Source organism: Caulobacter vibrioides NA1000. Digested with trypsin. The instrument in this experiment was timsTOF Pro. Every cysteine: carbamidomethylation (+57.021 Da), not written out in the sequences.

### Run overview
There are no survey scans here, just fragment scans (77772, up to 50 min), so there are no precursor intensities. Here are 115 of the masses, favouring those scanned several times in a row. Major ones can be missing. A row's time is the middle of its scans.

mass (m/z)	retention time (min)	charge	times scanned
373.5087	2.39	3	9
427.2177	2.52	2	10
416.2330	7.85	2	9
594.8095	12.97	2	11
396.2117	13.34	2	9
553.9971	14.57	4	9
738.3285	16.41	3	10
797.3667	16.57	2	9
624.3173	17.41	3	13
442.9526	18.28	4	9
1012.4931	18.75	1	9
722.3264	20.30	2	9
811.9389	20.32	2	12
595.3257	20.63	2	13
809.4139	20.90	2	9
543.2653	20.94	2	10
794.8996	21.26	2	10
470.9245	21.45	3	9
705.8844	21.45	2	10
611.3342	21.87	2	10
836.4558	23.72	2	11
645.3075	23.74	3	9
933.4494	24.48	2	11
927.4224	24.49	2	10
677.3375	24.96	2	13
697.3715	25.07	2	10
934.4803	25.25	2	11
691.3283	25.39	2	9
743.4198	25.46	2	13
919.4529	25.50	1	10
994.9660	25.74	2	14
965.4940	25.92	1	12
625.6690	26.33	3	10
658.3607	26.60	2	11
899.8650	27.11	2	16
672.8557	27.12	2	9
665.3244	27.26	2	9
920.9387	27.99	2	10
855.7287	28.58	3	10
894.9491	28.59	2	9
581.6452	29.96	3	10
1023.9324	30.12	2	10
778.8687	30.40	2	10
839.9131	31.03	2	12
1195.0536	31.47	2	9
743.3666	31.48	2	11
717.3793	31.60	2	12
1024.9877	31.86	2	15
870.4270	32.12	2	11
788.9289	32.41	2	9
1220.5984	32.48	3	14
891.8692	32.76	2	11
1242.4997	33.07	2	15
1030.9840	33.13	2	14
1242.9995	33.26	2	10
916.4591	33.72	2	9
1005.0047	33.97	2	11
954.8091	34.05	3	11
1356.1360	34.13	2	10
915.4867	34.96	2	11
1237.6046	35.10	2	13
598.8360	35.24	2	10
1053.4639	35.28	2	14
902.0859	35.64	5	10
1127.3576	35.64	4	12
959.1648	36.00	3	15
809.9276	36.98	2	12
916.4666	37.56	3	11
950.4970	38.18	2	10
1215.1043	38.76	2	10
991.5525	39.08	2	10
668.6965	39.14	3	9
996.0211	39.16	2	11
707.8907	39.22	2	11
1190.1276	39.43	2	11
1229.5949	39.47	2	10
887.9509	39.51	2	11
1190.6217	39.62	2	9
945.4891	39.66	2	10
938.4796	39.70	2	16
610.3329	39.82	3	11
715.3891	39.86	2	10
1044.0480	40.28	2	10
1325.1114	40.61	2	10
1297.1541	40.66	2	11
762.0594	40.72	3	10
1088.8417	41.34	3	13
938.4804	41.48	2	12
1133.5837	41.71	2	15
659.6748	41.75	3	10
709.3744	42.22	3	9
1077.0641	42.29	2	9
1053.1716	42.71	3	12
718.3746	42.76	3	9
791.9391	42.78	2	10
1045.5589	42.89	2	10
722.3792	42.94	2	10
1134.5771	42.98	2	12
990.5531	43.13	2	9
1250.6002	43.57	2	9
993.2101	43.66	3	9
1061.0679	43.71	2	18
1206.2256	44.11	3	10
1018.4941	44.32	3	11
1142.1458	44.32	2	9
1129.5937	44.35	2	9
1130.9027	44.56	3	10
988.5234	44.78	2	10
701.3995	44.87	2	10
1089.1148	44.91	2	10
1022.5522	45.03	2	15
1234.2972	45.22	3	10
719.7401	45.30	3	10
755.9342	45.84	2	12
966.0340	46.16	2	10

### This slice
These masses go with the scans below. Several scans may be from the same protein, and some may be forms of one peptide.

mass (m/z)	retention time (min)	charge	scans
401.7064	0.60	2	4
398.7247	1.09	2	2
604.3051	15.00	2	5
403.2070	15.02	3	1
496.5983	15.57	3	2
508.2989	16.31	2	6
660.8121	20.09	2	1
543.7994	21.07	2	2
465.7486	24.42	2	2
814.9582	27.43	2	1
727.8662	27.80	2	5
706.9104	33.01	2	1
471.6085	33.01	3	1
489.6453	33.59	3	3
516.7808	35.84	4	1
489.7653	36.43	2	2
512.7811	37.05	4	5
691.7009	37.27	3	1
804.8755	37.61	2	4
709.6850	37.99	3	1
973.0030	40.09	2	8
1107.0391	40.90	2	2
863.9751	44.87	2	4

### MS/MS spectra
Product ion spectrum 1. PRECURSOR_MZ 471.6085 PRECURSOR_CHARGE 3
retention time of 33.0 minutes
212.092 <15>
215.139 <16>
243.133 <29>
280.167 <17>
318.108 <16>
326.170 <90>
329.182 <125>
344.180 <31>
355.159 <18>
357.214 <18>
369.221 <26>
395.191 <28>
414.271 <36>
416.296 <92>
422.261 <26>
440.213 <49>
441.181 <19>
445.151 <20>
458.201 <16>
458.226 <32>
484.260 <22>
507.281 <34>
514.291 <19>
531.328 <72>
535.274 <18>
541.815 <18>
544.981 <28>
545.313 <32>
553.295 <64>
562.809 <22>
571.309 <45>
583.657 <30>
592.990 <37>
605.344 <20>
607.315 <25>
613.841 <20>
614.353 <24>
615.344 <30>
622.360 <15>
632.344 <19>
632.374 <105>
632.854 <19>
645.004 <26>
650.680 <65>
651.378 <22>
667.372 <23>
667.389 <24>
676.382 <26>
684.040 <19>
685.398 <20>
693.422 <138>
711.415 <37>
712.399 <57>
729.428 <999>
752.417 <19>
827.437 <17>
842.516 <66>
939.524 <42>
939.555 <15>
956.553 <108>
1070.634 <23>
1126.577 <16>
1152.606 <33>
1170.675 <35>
Proposed peptide: IETINIPTDKIR (confidence 0.99)
From: Polyribonucleotide nucleotidyltransferase (pnp, B8GWZ0)
Interpreted peaks: y6 729.428; int TIN 329.182; y8 956.553; y5 632.374; y3 416.296; b3-H2O 326.170; y4 531.328; y7 842.516; b5-H2O 553.295; y6-NH3 712.399; b5 571.309; y8-NH3 939.524; y6-H2O 711.415; y10 1170.675; int ETIN 458.226; b3 344.180; y5-NH3 615.344; b2 243.133; y5-H2O 614.353; b6-NH3 667.372; y4-NH3 514.291; int DKI 357.214; a2 215.139

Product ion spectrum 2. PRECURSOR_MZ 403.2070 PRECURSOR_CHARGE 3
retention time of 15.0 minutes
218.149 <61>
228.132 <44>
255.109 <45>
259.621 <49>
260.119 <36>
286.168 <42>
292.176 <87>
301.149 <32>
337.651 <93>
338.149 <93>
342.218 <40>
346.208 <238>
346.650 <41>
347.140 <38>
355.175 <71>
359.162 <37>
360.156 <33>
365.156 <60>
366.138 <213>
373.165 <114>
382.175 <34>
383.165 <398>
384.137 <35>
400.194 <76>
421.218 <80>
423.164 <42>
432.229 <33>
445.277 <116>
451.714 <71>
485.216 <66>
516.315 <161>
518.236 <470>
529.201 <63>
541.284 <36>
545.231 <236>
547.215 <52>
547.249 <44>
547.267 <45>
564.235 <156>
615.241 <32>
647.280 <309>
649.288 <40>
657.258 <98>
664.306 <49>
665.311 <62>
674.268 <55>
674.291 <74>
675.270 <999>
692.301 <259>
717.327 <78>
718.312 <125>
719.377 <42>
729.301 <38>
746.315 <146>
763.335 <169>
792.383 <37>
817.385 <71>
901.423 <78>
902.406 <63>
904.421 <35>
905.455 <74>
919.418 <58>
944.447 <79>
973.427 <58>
Proposed peptide: QDRYEAVGAAK (confidence 0.99)
From: Polyribonucleotide nucleotidyltransferase (pnp, B8GWZ0)
Interpreted peaks: b5-NH3 675.270; b3-NH3 383.165; b5 692.301; y4 346.208; b6 763.335; y6 516.315; b6-NH3 746.315; y5 445.277; b6-H2O++ 373.165; b5-H2O++ 337.651; b8-H2O 901.423; b3 400.194; b5-H2O 674.291; b8-NH3 902.406; y2 218.149; b9-NH3 973.427; b8 919.418; a5 664.306; int AVG 228.132; b5++ 346.650; b6++ 382.175

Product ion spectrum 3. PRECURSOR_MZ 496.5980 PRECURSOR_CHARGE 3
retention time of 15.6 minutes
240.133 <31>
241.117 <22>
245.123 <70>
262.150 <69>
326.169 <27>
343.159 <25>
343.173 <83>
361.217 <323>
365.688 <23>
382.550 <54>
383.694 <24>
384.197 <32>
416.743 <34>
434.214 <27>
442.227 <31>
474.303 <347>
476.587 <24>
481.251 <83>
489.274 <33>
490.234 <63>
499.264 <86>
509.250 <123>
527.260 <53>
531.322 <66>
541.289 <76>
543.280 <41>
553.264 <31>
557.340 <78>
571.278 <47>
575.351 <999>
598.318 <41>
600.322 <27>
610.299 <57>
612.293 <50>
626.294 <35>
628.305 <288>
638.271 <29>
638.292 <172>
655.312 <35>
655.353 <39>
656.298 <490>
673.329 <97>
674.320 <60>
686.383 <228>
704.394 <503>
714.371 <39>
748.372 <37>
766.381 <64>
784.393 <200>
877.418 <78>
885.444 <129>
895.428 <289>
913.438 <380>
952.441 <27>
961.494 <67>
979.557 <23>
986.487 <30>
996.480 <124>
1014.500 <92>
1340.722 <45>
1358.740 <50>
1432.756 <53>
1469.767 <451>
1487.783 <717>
Proposed peptide: EGRPSEKETLVSR (confidence 0.99)
From: Polyribonucleotide nucleotidyltransferase (pnp, B8GWZ0)
Interpreted peaks: y5 575.351; prec 1487.783; y6 704.394; b6 656.298; b8 913.438; y4 474.303; y3 361.217; b8-H2O 895.428; a6 628.305; y6-H2O 686.383; b7 784.393; b6-H2O 638.292; a8 885.444; b9-H2O 996.480; b5-H2O 509.250; b9 1014.500; a5 499.264; b3 343.173; y5-H2O 557.340; y2-NH3 245.123; y2 262.150; b7-H2O 766.381; b5 527.260; y12 1358.740; y12-H2O 1340.722; y7++ 416.743; int PSEK 442.227; a9 986.487; b7-H2O++ 383.694

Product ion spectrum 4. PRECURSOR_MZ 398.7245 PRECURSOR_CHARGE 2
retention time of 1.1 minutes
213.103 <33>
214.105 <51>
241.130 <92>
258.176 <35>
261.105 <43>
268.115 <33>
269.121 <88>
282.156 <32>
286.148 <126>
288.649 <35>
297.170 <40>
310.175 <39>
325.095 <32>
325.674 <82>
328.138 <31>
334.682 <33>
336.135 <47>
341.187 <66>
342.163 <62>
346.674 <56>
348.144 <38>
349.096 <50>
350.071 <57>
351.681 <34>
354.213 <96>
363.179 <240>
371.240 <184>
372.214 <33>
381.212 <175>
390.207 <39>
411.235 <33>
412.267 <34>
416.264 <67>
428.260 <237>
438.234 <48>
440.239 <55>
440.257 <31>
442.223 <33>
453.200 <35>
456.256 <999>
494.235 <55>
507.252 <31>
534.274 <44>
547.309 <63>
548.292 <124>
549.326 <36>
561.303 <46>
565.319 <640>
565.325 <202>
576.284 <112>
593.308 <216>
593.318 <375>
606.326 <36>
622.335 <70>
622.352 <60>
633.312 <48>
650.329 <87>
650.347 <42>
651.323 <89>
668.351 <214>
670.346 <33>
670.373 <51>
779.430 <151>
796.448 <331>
Proposed peptide: REIGHGK (confidence 0.85)
From: Polyribonucleotide nucleotidyltransferase (pnp, B8GWZ0)
Interpreted peaks: b4 456.256; a5 565.319; b5 593.318; a4 428.260; a3 371.240; b2 286.148; b5-NH3 576.284; b2-NH3 269.121; b6 650.329; b6++ 325.674; y6-H2O 622.335; y3 341.187; b6-NH3 633.312; prec-NH3++ 390.207; b5-NH3++ 288.649

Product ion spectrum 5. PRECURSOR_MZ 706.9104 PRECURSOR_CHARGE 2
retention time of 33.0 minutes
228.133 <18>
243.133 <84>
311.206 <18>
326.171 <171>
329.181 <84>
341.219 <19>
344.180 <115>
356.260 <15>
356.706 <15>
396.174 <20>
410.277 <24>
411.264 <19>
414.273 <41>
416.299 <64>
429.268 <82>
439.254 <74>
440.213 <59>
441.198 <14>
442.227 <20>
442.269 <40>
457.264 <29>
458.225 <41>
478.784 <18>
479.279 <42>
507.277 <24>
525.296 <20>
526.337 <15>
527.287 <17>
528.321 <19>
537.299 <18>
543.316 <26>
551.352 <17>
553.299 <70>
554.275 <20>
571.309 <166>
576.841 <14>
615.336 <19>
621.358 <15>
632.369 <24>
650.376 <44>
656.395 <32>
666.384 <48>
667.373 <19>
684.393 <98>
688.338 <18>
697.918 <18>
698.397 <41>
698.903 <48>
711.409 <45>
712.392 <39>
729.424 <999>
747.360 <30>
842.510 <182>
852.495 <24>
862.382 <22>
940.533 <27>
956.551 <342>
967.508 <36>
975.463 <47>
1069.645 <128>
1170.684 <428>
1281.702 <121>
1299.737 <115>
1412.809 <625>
Same neutral mass as scan 1, at another charge and at about the same time. Recurring here: scan 1's b3, b5, y3, y5, y6, y7, y8 and y10.
Proposed peptide: IETINIPTDKIR (confidence 0.99)
From: Polyribonucleotide nucleotidyltransferase (pnp, B8GWZ0)
Interpreted peaks: y6 729.424; prec 1412.809; y10 1170.684; y8 956.551; y7 842.510; b3-H2O 326.171; b5 571.309; y9 1069.645; y11-H2O 1281.702; y11 1299.737; b3 344.180; b6 684.393; b2 243.133; int TIN 329.181; a4 429.268; b4-H2O 439.254; b5-H2O 553.299; y3 416.299; b6-H2O 666.384; prec-NH3++ 13C 698.903; y6-H2O 711.409; y11++ 650.376; int ETIN 458.225; prec-NH3++ 698.397; int TINI 442.269; y6-NH3 712.392; a6 656.395; b4 457.264; a5 543.316; y5 632.369; int PTDK 442.227; b5-NH3 554.275; int INI 341.219; y5-NH3 615.336; b6-NH3 667.373; int IN 228.133; y8++ 478.784; y6-NH3++ 356.706; y10-H2O++ 576.841

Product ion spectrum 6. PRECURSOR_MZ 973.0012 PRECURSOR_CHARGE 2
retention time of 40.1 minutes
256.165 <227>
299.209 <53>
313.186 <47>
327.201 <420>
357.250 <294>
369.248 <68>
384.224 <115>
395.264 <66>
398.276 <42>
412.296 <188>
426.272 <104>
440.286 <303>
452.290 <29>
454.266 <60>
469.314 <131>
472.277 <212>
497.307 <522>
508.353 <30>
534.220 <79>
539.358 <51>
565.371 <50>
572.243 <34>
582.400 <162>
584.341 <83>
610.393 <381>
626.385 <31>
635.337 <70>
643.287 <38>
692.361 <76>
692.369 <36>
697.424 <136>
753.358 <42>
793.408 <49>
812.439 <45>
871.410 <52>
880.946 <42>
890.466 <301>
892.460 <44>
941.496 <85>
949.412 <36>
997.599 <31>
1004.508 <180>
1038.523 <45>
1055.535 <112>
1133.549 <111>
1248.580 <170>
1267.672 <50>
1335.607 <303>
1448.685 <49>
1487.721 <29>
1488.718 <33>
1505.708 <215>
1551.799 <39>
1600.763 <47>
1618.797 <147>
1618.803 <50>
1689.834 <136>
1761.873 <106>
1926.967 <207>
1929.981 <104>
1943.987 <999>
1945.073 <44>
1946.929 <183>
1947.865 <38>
Proposed peptide: AIAALGLSDENPTGYDPLK (confidence 0.99)
From: Polyribonucleotide nucleotidyltransferase (pnp, B8GWZ0)
Interpreted peaks: b6 497.307; b4 327.201; b7 610.393; b5 440.286; y12 1335.607; y8 890.466; y3 357.250; b3 256.165; y14 1505.708; y4 472.277; y9 1004.508; y11 1248.580; a7 582.400; y15 1618.797; b8 697.424; y16 1689.834; a6 469.314; b11 1055.535; y10 1133.549; b10 941.496; int PTGYD 534.220; y6 692.361; y5 635.337; int IAAL 369.248; y4-H2O 454.266; a4 299.209; y13 1448.685; y7 793.408; y15-H2O 1600.763; int AALG 313.186; b11-NH3 1038.523; b9 812.439; y14++ 753.358; y17++ 880.946; y14-H2O 13C 1488.718; y14-H2O 1487.721

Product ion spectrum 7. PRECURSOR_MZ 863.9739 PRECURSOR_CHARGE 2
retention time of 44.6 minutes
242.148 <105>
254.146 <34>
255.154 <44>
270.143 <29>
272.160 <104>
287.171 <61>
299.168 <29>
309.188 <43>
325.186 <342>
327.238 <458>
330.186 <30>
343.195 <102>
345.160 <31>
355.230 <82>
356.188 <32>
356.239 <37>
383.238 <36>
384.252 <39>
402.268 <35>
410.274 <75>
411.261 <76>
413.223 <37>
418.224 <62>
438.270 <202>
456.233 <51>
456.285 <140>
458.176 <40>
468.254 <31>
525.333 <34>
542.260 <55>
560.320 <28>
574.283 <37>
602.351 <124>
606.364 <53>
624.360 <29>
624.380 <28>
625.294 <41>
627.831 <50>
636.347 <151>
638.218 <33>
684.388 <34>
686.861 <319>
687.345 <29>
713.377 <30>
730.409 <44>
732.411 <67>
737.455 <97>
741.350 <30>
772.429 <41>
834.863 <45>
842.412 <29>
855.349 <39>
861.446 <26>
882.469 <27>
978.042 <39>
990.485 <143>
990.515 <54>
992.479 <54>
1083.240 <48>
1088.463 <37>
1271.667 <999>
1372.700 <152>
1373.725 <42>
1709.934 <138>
Proposed peptide: IAGITPAIMEQALAQ[+0.9840]AK (confidence 0.95)
From: Polyribonucleotide nucleotidyltransferase (pnp, B8GWZ0)
Interpreted peaks: y12 1271.667; a4 327.238; y13++ 686.861; b5-H2O 438.270; y13 1372.700; y12++ 636.347; y9 990.485; b5 456.285; y6 602.351; b3 242.148; int GIT 272.160; int AGIT 343.195; b8 737.455; b4 355.230; y4 418.224; int PAIME 542.260; b7-H2O 606.364; y12-NH3++ 627.831; y7 730.409; int PAIM 413.223; y7-NH3 713.377; int TPA 270.143; y8-NH3 842.412; b7 624.380

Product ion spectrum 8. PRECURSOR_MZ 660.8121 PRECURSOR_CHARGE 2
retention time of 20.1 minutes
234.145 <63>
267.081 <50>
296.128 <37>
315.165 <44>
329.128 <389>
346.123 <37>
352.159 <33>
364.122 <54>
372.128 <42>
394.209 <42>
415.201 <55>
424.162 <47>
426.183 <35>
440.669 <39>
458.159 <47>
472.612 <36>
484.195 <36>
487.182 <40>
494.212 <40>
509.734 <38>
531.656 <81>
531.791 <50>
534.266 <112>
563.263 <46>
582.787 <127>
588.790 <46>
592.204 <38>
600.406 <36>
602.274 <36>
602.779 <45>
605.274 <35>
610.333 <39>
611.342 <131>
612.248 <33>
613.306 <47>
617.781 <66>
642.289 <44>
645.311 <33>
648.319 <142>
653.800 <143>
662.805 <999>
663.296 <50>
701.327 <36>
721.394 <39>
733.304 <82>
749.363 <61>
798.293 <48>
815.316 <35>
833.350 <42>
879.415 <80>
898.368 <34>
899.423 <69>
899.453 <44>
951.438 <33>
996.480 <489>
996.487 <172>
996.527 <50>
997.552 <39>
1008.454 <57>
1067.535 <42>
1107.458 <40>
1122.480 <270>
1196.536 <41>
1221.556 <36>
Proposed peptide: VVDQ[+0.9840]ETGEDLSK (confidence 0.65)
From: Polyribonucleotide nucleotidyltransferase (pnp, B8GWZ0), if the peptide is right
Interpreted peaks: y10 1122.480; y6 648.319; y2 234.145; y7 749.363; y11-H2O++ 13C 602.779; y11-H2O++ 602.274; y11 1221.556; b4-NH3 426.183

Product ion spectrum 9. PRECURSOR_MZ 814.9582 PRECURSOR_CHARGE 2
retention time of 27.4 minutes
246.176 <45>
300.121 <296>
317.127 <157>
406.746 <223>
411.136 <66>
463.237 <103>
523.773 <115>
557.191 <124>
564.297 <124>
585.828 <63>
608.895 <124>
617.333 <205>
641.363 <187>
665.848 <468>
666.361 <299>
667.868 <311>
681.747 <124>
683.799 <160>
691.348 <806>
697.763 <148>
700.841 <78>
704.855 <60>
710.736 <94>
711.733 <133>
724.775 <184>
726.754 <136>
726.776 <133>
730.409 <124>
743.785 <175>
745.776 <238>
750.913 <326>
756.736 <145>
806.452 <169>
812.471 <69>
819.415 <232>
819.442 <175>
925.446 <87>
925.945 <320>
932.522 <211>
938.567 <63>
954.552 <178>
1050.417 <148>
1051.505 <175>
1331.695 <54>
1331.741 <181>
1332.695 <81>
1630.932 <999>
Proposed peptide: VAKPSDVLKEGQMVK (confidence 0.90)
From: Polyribonucleotide nucleotidyltransferase (pnp, B8GWZ0)
Interpreted peaks: y6 691.348; y12++ 665.848; int PSD 300.121; y8 932.522; y11++ 617.333; y7 819.442; prec-NH3++ 806.452; int GQM 317.127; b9 938.567; y2 246.176

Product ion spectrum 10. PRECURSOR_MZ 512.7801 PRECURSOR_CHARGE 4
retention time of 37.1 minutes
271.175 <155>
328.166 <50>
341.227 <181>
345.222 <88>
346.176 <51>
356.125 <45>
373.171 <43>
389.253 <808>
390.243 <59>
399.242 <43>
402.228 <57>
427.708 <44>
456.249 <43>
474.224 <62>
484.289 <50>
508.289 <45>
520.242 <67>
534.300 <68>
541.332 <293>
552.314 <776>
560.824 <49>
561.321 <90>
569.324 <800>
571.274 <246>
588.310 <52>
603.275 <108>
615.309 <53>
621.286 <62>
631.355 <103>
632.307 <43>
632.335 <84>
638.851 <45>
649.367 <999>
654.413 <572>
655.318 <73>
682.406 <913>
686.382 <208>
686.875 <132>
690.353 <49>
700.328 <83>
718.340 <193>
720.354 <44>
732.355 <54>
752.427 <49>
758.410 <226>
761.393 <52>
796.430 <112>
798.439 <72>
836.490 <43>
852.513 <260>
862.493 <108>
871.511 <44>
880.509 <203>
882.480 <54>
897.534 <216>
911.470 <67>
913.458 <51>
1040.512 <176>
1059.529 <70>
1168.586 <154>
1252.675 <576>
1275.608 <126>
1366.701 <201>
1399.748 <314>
Proposed peptide: ALRPMLPTKEDFPYTIR (confidence 0.99)
From: Polyribonucleotide nucleotidyltransferase (pnp, B8GWZ0)
Interpreted peaks: y5 649.367; b6 682.406; y3 389.253; b5 569.324; y4 552.314; b11 1252.675; a6 654.413; b12 1399.748; a5 541.332; a8 852.513; int PTKED 571.274; b8 880.509; y11 1366.701; int PTKEDF 718.340; b3 341.227; y8 1040.512; y2-NH3 271.175; y9 1168.586; y6 796.430; b8-H2O 862.493; y5-H2O 631.355; y5-NH3 632.335; y4-H2O 534.300; int KEDF 520.242; y7 911.470; int PTKE 456.249; int KED 373.171

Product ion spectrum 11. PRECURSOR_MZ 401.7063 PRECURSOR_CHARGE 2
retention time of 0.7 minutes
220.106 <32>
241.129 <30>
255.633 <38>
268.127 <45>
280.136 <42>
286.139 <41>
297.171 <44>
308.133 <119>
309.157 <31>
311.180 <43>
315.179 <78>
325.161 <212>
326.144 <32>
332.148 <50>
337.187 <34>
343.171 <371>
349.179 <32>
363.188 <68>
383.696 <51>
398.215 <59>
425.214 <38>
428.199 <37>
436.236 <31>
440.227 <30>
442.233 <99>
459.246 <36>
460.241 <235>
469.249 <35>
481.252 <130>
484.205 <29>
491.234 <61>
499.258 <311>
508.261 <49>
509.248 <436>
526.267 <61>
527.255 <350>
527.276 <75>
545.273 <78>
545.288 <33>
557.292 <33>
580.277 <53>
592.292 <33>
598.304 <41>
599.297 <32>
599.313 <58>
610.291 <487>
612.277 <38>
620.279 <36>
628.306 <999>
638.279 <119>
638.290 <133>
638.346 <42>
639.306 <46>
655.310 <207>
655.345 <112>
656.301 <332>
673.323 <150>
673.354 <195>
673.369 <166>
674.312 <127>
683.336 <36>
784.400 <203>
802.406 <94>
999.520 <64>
Against scan 3, the neutral mass is about 685.37 Da lighter. Shared peaks include that scan's b3, b5 and b6. Moved by the same mass: that scan's y12 to 673.369 (y6 here).
Proposed peptide: EGRPSEK (confidence 0.95)
From: Polyribonucleotide nucleotidyltransferase (pnp, B8GWZ0)
Interpreted peaks: a6 628.306; b5-H2O 509.248; b3 343.171; b5 527.255; b6 656.301; y4 460.241; b3-H2O 325.161; y6 673.369; b6-H2O 638.290; y6-H2O 655.345; y4-H2O 442.233; prec 802.406; a3 315.179; y3 363.188; int GRPS 398.215; y5-NH3 599.313; y6++ 337.187; b3-NH3 326.144; b4 440.227

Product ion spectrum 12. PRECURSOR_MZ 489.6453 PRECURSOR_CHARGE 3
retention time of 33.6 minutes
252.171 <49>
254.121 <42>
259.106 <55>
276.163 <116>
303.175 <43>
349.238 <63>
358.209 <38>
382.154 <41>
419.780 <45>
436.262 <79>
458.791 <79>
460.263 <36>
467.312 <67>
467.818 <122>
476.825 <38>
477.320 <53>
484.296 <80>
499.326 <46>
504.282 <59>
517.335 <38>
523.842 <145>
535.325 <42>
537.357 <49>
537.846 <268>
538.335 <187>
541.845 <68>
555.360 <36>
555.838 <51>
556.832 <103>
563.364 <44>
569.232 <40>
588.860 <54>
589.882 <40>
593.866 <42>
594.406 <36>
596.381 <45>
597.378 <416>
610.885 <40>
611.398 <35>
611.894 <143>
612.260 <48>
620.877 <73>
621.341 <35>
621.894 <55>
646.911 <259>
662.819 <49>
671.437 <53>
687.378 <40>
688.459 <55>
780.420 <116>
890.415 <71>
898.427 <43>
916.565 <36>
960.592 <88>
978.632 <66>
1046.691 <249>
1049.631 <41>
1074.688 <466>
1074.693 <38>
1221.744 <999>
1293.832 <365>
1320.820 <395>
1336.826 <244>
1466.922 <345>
Proposed peptide: LIDRPIRPLFVK (confidence 0.90)
From: Polyribonucleotide nucleotidyltransferase (pnp, B8GWZ0)
Interpreted peaks: b10 1221.744; b9 1074.688; b11 1320.820; prec 1466.922; b9++ 537.846; a9 1046.691; y11-NH3 1336.826; y10++ 620.877; y9++ 563.364

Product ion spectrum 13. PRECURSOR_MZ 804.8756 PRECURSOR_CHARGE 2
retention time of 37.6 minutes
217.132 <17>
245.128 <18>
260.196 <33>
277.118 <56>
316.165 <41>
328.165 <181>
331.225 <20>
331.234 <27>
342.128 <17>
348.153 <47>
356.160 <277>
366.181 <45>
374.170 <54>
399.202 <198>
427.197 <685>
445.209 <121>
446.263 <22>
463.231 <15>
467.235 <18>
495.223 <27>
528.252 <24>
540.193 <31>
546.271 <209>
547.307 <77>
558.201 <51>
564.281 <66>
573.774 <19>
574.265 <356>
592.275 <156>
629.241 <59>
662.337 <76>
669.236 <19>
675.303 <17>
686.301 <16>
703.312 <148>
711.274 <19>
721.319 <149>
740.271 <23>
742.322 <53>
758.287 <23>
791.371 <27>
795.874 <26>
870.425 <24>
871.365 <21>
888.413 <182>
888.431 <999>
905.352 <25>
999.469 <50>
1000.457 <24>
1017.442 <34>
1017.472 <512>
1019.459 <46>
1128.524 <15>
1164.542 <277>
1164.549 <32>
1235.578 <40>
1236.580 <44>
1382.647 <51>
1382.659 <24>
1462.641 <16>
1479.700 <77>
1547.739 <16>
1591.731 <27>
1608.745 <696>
Proposed peptide: EPFAFEPEDTDAIK (confidence 0.99)
From: Polyribonucleotide nucleotidyltransferase (pnp, B8GWZ0)
Interpreted peaks: y8 888.431; prec 1608.745; b4-H2O 427.197; y9 1017.472; b5-H2O 574.265; b3-H2O 356.160; y10 1164.542; b5 592.275; b6 721.319; b6-H2O 703.312; b4 445.209; y13 1479.700; y5 547.307; y6 662.337; a5 564.281; int PEDTDA 629.241; int FE 277.118; b3 374.170; y12 1382.647; int PEDTD 558.201; y9-H2O 999.469; int AFE 348.153; int FAF 366.181; y11 13C 1236.580; int PFA 316.165; y11 1235.578; y2 260.196; y7 791.371; y3 331.234; int FAFE 495.223; prec-H2O++ 795.874; y8-H2O 870.425; y9-NH3 1000.457; y4 446.263; y10-H2O++ 573.774; int PF 245.128; int PED 342.128; int PF-CO 217.132; b13 1462.641; int PFAF 463.231

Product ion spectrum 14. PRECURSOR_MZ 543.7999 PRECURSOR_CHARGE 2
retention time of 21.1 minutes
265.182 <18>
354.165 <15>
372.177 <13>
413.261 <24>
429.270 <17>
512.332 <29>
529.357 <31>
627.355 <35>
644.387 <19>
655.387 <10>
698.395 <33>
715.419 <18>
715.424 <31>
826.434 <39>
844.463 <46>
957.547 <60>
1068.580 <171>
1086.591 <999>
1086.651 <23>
Proposed peptide: ELEADVVRR (confidence 0.99)
From: Polyribonucleotide nucleotidyltransferase (pnp, B8GWZ0)
Interpreted peaks: prec 1086.591; y8 957.547; y7 844.463; y5-NH3 627.355; y6-NH3 698.395; y4 529.357; y4-NH3 512.332; y3-NH3 413.261; y5 644.387; y4++ 265.182; y6 715.419; b3-H2O 354.165; b3 372.177

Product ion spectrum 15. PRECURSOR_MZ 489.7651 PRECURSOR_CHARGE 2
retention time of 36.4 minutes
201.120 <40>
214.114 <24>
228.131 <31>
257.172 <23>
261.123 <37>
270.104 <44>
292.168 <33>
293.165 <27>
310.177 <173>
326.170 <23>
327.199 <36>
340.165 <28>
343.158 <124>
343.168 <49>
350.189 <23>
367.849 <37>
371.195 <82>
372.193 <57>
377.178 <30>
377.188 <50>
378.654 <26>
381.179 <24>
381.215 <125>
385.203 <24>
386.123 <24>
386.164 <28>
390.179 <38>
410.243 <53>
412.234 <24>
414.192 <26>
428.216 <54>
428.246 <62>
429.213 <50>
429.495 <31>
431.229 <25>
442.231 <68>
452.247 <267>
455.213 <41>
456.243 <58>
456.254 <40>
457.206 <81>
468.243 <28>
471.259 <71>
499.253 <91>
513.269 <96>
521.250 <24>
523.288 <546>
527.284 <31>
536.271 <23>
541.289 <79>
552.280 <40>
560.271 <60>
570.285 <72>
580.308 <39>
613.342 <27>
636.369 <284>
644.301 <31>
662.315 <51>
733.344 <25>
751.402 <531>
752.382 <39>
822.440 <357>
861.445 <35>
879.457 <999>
Proposed peptide: VGADIAAAYK (confidence 0.99)
From: Polyribonucleotide nucleotidyltransferase (pnp, B8GWZ0)
Interpreted peaks: y9 879.457; y5 523.288; y7 751.402; y8 822.440; y6 636.369; y4 452.247; y2 310.177; y3 381.215; b4 343.158; int ADIA 371.195; b5 456.243; b7-H2O 580.308; y9-H2O 861.445; y2-H2O 292.168; b3 228.131; b6 527.284; y9-H2O++ 431.229

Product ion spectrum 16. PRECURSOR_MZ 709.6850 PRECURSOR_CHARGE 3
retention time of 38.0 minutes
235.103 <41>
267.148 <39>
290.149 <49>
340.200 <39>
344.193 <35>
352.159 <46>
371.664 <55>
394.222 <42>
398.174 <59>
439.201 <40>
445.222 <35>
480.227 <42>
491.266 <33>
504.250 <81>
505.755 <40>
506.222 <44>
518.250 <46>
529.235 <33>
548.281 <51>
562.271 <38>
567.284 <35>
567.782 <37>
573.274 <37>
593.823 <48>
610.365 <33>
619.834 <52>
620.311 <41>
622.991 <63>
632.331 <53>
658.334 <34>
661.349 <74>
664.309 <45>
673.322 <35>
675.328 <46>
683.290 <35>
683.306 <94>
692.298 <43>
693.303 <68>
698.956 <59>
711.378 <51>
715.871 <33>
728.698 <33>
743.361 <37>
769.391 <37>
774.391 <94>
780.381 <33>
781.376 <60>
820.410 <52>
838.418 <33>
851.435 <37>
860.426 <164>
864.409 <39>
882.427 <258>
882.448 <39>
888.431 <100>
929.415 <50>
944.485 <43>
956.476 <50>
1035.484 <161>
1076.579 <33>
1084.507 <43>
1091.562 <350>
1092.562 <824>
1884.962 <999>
Proposed peptide: SQKPGQDFFPLTVN[+0.9840]YQEK (confidence 0.85)
From: Polyribonucleotide nucleotidyltransferase (pnp, B8GWZ0)
Interpreted peaks: y9 1092.562; y7 882.427; a8 860.426; b9 1035.484; b8 888.431; y6 781.376; y16++ 956.476; b9++ 518.250; y10++ 620.311; y7-H2O 864.409; b3 344.193; y4 567.284

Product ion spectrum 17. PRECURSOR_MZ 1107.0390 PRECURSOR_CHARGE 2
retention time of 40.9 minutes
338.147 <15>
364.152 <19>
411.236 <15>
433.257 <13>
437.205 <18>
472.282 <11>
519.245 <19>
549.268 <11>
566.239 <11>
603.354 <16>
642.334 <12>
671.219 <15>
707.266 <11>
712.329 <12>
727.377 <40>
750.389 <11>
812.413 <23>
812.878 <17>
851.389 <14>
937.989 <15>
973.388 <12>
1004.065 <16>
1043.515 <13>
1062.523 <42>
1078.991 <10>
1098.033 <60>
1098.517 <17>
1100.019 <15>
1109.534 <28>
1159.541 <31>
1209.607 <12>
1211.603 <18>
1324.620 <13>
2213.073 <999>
Proposed peptide: ESFLLHYNFPPYSVGETGR (confidence 0.90)
From: Polyribonucleotide nucleotidyltransferase (pnp, B8GWZ0)
Interpreted peaks: prec 2213.073; prec-H2O++ 1098.033; y10 1062.523; b6 727.377; y5 519.245; b3 364.152; prec-NH3++ 1098.517; y8-NH3 851.389; y11 1209.607

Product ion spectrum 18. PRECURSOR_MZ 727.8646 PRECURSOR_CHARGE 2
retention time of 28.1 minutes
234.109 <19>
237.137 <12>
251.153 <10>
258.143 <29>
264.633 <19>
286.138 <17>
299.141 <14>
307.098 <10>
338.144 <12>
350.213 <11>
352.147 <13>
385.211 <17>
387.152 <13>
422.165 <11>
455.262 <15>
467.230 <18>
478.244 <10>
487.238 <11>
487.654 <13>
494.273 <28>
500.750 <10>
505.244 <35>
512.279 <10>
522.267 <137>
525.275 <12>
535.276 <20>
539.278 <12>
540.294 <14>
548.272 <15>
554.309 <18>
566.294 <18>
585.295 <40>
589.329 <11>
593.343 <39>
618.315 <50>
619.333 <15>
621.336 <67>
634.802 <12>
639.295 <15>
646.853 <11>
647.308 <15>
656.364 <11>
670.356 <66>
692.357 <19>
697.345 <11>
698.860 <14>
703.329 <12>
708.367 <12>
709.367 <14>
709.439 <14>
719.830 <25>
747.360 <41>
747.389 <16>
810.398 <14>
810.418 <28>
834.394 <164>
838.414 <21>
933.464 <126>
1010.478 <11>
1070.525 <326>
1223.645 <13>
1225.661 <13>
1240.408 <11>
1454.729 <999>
Proposed peptide: DGLVHVSQ[+0.9840]ISNER (confidence 0.98)
From: Polyribonucleotide nucleotidyltransferase (pnp, B8GWZ0)
Interpreted peaks: prec 1454.729; y9 1070.525; y7 834.394; b5 522.267; y8 933.464; b6 621.336; y12++ 670.356; y5 618.315; y6 747.360; y10++ 585.295; a6 593.343; y4 505.244; a3 258.143; a5 494.273; y8++ 467.230; b3 286.138; b4 385.211; b7 708.367

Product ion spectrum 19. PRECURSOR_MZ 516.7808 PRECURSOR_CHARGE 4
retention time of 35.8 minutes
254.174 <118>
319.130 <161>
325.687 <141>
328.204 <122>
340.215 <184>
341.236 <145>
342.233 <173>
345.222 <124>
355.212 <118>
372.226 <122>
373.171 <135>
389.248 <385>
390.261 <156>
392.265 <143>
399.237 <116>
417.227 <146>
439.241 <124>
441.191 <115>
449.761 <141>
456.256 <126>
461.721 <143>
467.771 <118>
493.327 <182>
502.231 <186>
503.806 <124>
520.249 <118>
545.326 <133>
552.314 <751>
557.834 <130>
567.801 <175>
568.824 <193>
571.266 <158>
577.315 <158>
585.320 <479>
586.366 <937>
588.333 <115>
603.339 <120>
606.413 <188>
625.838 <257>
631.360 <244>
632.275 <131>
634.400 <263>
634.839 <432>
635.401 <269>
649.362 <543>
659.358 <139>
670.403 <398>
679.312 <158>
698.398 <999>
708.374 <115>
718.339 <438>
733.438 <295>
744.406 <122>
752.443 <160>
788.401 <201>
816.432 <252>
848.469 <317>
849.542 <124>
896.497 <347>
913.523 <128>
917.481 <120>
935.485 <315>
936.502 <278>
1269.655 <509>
Against scan 10, this peptide measures about 16.00 Da heavier. Recurring here: scan 10's b3, y3, y4 and y5. Shifted by that mass: that scan's b5 to 585.320, b6 to 698.398, b8 to 896.497.
Proposed peptide: ALRPM[+15.9949]LPTKEDFPYTIR (confidence 0.99)
From: Polyribonucleotide nucleotidyltransferase (pnp, B8GWZ0)
Interpreted peaks: b6 698.398; y4 552.314; y5 649.362; y10 1269.655; b5 585.320; int PTKEDF 718.339; b11++ 634.839; a6 670.403; y3 389.248; b8 896.497; b16-H2O++ 936.502; b6-CH4SO 634.400; b11-H2O++ 625.838; y5-H2O 631.360; b10++ 577.315; b3 341.236; int KED 373.171; b9-H2O++ 503.806; y3-NH3 372.226; b12++ 708.374

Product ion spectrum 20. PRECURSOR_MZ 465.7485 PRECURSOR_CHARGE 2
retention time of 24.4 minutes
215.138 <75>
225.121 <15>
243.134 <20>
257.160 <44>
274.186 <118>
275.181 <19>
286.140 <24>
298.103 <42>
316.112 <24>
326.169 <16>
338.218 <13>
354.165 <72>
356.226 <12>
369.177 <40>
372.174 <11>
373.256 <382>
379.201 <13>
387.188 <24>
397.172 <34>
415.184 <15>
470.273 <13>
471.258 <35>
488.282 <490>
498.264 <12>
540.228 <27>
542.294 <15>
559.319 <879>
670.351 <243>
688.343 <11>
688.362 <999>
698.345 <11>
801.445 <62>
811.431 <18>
Against scan 14, the neutral mass is about 156.10 Da lighter. The peaks in common include scan 14's b3. Moved by the same mass: scan 14's y4 to 373.256 (y3 here), y5 to 488.282 (y4 here), y6 to 559.319 (y5 here), y7 to 688.362 (y6 here), y8 to 801.445 (y7 here).
Proposed peptide: ELEADVVR (confidence 0.99)
From: Polyribonucleotide nucleotidyltransferase (pnp, B8GWZ0)
Interpreted peaks: y6 688.362; y5 559.319; y4 488.282; y3 373.256; y6-H2O 670.351; y2 274.186; a2 215.138; b3-H2O 354.165; y7 801.445; y2-NH3 257.160; int EAD-H2O 298.103; y4-NH3 471.258; b5-H2O 540.228; int ADV 286.140; int EAD 316.112; b2 243.134; int EADV 415.184; b2-H2O 225.121; y5-NH3 542.294; y4-H2O 470.273; y3-NH3 356.226; b3 372.174

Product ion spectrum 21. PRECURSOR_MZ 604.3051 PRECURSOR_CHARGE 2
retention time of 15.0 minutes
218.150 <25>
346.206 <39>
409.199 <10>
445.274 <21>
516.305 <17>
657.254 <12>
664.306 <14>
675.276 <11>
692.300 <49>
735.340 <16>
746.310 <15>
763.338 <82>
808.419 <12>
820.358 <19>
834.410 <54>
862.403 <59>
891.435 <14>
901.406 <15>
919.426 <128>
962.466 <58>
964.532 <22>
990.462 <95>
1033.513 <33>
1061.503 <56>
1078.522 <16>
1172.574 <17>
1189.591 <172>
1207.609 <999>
Same neutral mass as scan 2, at another charge and at about the same time. The peaks in common include that scan's b5, b6, b8, y2, y4 and y5.
Proposed peptide: QDRYEAVGAAK (confidence 0.99)
From: Polyribonucleotide nucleotidyltransferase (pnp, B8GWZ0)
Interpreted peaks: prec 1207.609; b8 919.426; b9 990.462; b6 763.338; b7 862.403; a9 962.466; b10 1061.503; a7 834.410; b5 692.300; y4 346.206; y2 218.150; y5 445.274; a6 735.340; b6-NH3 746.310; b8-H2O 901.406; a8 891.435; a5 664.306; y8 808.419; b5-NH3 675.276

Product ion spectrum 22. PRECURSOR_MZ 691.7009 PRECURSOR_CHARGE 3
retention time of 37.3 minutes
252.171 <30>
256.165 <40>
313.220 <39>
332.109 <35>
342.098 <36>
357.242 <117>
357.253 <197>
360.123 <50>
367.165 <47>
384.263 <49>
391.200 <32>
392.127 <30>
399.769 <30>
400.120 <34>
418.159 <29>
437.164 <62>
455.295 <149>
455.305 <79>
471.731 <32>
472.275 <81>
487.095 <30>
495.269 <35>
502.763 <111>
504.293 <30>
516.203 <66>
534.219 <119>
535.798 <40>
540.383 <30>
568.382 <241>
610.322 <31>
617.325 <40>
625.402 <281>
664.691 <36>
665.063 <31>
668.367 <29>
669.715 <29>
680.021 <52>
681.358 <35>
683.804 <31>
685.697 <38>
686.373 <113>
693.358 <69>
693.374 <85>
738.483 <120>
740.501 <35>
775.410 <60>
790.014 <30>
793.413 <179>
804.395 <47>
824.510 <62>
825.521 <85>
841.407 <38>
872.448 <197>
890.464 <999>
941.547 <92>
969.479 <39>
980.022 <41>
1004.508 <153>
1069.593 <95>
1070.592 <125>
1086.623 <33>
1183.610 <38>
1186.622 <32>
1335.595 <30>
Against scan 6, this peptide measures about 128.09 Da heavier. The peaks in common include that scan's y3, y4, y7, y8, y9 and y12. Shifted by that mass: scan 6's b3 to 384.263 (b4 here), b4 to 455.295 (b5 here), b5 to 568.382 (b6 here), b6 to 625.402 (b7 here), b7 to 738.483 (b8 here).
Proposed peptide: KAIAALGLSDENPTGYDPLK (confidence 0.99)
From: Polyribonucleotide nucleotidyltransferase (pnp, B8GWZ0)
Interpreted peaks: y8 890.464; b7 625.402; b6 568.382; y3 357.253; y8-H2O 872.448; y7 793.413; y9 1004.508; b5 455.295; b11 13C 1070.592; b8 738.483; int PTGYD 534.219; y9++ 502.763; b11 1069.593; b9 825.521; y4 472.275; int TGYD 437.164; y7-H2O 775.410; b4 384.263; y5-H2O 617.325; int AIA 256.165; b3 313.220; prec-H2O+++ 685.697; b12 1183.610; int SDE 332.109; y12 1335.595

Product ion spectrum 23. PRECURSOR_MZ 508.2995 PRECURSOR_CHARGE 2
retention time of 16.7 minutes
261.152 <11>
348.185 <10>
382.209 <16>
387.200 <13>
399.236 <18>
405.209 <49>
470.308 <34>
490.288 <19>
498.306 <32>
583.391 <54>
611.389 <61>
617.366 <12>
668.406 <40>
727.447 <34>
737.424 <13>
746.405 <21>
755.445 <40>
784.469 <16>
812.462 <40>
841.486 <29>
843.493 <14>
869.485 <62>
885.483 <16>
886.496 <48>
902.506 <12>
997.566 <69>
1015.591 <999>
Proposed peptide: IREVIGSGGK (confidence 0.99)
From: Polyribonucleotide nucleotidyltransferase (pnp, B8GWZ0)
Interpreted peaks: prec 1015.591; b9 869.485; b5 611.389; a5 583.391; y5 405.209; b8 812.462; b6 668.406; b7 755.445; a4 470.308; a7 727.447; b4 498.306; a9 841.486; y8 746.405; b3 399.236; b3-NH3 382.209; y9-NH3 885.483; a8 784.469; y5-H2O 387.200; b7-H2O 737.424; y7 617.366; y9 902.506; y3 261.152; y4 348.185

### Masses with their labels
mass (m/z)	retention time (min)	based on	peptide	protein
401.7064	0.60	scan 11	EGRPSEK	pnp
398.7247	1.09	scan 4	REIGHGK	pnp
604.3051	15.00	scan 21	QDRYEAVGAAK	pnp
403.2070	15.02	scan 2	QDRYEAVGAAK	pnp
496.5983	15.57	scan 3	EGRPSEKETLVSR	pnp
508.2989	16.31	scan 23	IREVIGSGGK	pnp
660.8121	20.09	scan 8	VVDQ[+0.9840]ETGEDLSK (uncertain)	pnp, if the peptide is right
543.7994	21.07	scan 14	ELEADVVRR	pnp
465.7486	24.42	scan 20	ELEADVVR	pnp
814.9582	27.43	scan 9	VAKPSDVLKEGQMVK	pnp
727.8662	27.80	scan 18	DGLVHVSQ[+0.9840]ISNER	pnp
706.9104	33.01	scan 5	IETINIPTDKIR	pnp
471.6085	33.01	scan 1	IETINIPTDKIR	pnp
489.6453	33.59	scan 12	LIDRPIRPLFVK	pnp
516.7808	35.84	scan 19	ALRPM[+15.9949]LPTKEDFPYTIR	pnp
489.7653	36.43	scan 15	VGADIAAAYK	pnp
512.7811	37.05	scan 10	ALRPMLPTKEDFPYTIR	pnp
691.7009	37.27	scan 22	KAIAALGLSDENPTGYDPLK	pnp
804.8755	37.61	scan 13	EPFAFEPEDTDAIK	pnp
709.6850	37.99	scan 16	SQKPGQDFFPLTVN[+0.9840]YQEK	pnp
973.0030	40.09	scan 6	AIAALGLSDENPTGYDPLK	pnp
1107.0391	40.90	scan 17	ESFLLHYNFPPYSVGETGR	pnp
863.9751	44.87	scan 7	IAGITPAIMEQALAQ[+0.9840]AK	pnp

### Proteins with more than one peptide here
- Scans 1, 2, 3, 4, 5, 6, 7, 9, 10, 11, 12, 13, 14, 15, 16, 17, 18, 19, 20, 21, 22 and 23: 19 peptides of Polyribonucleotide nucleotidyltransferase (pnp, B8GWZ0). These scans cover residues 49-66, 81-105, 229-242, 249-258, 263-273, 275-294, 301-309, 376-394, 401-407, 412-428, 513-529, 557-576 and 648-675 of its 712 residues. Scan 8 may belong here too.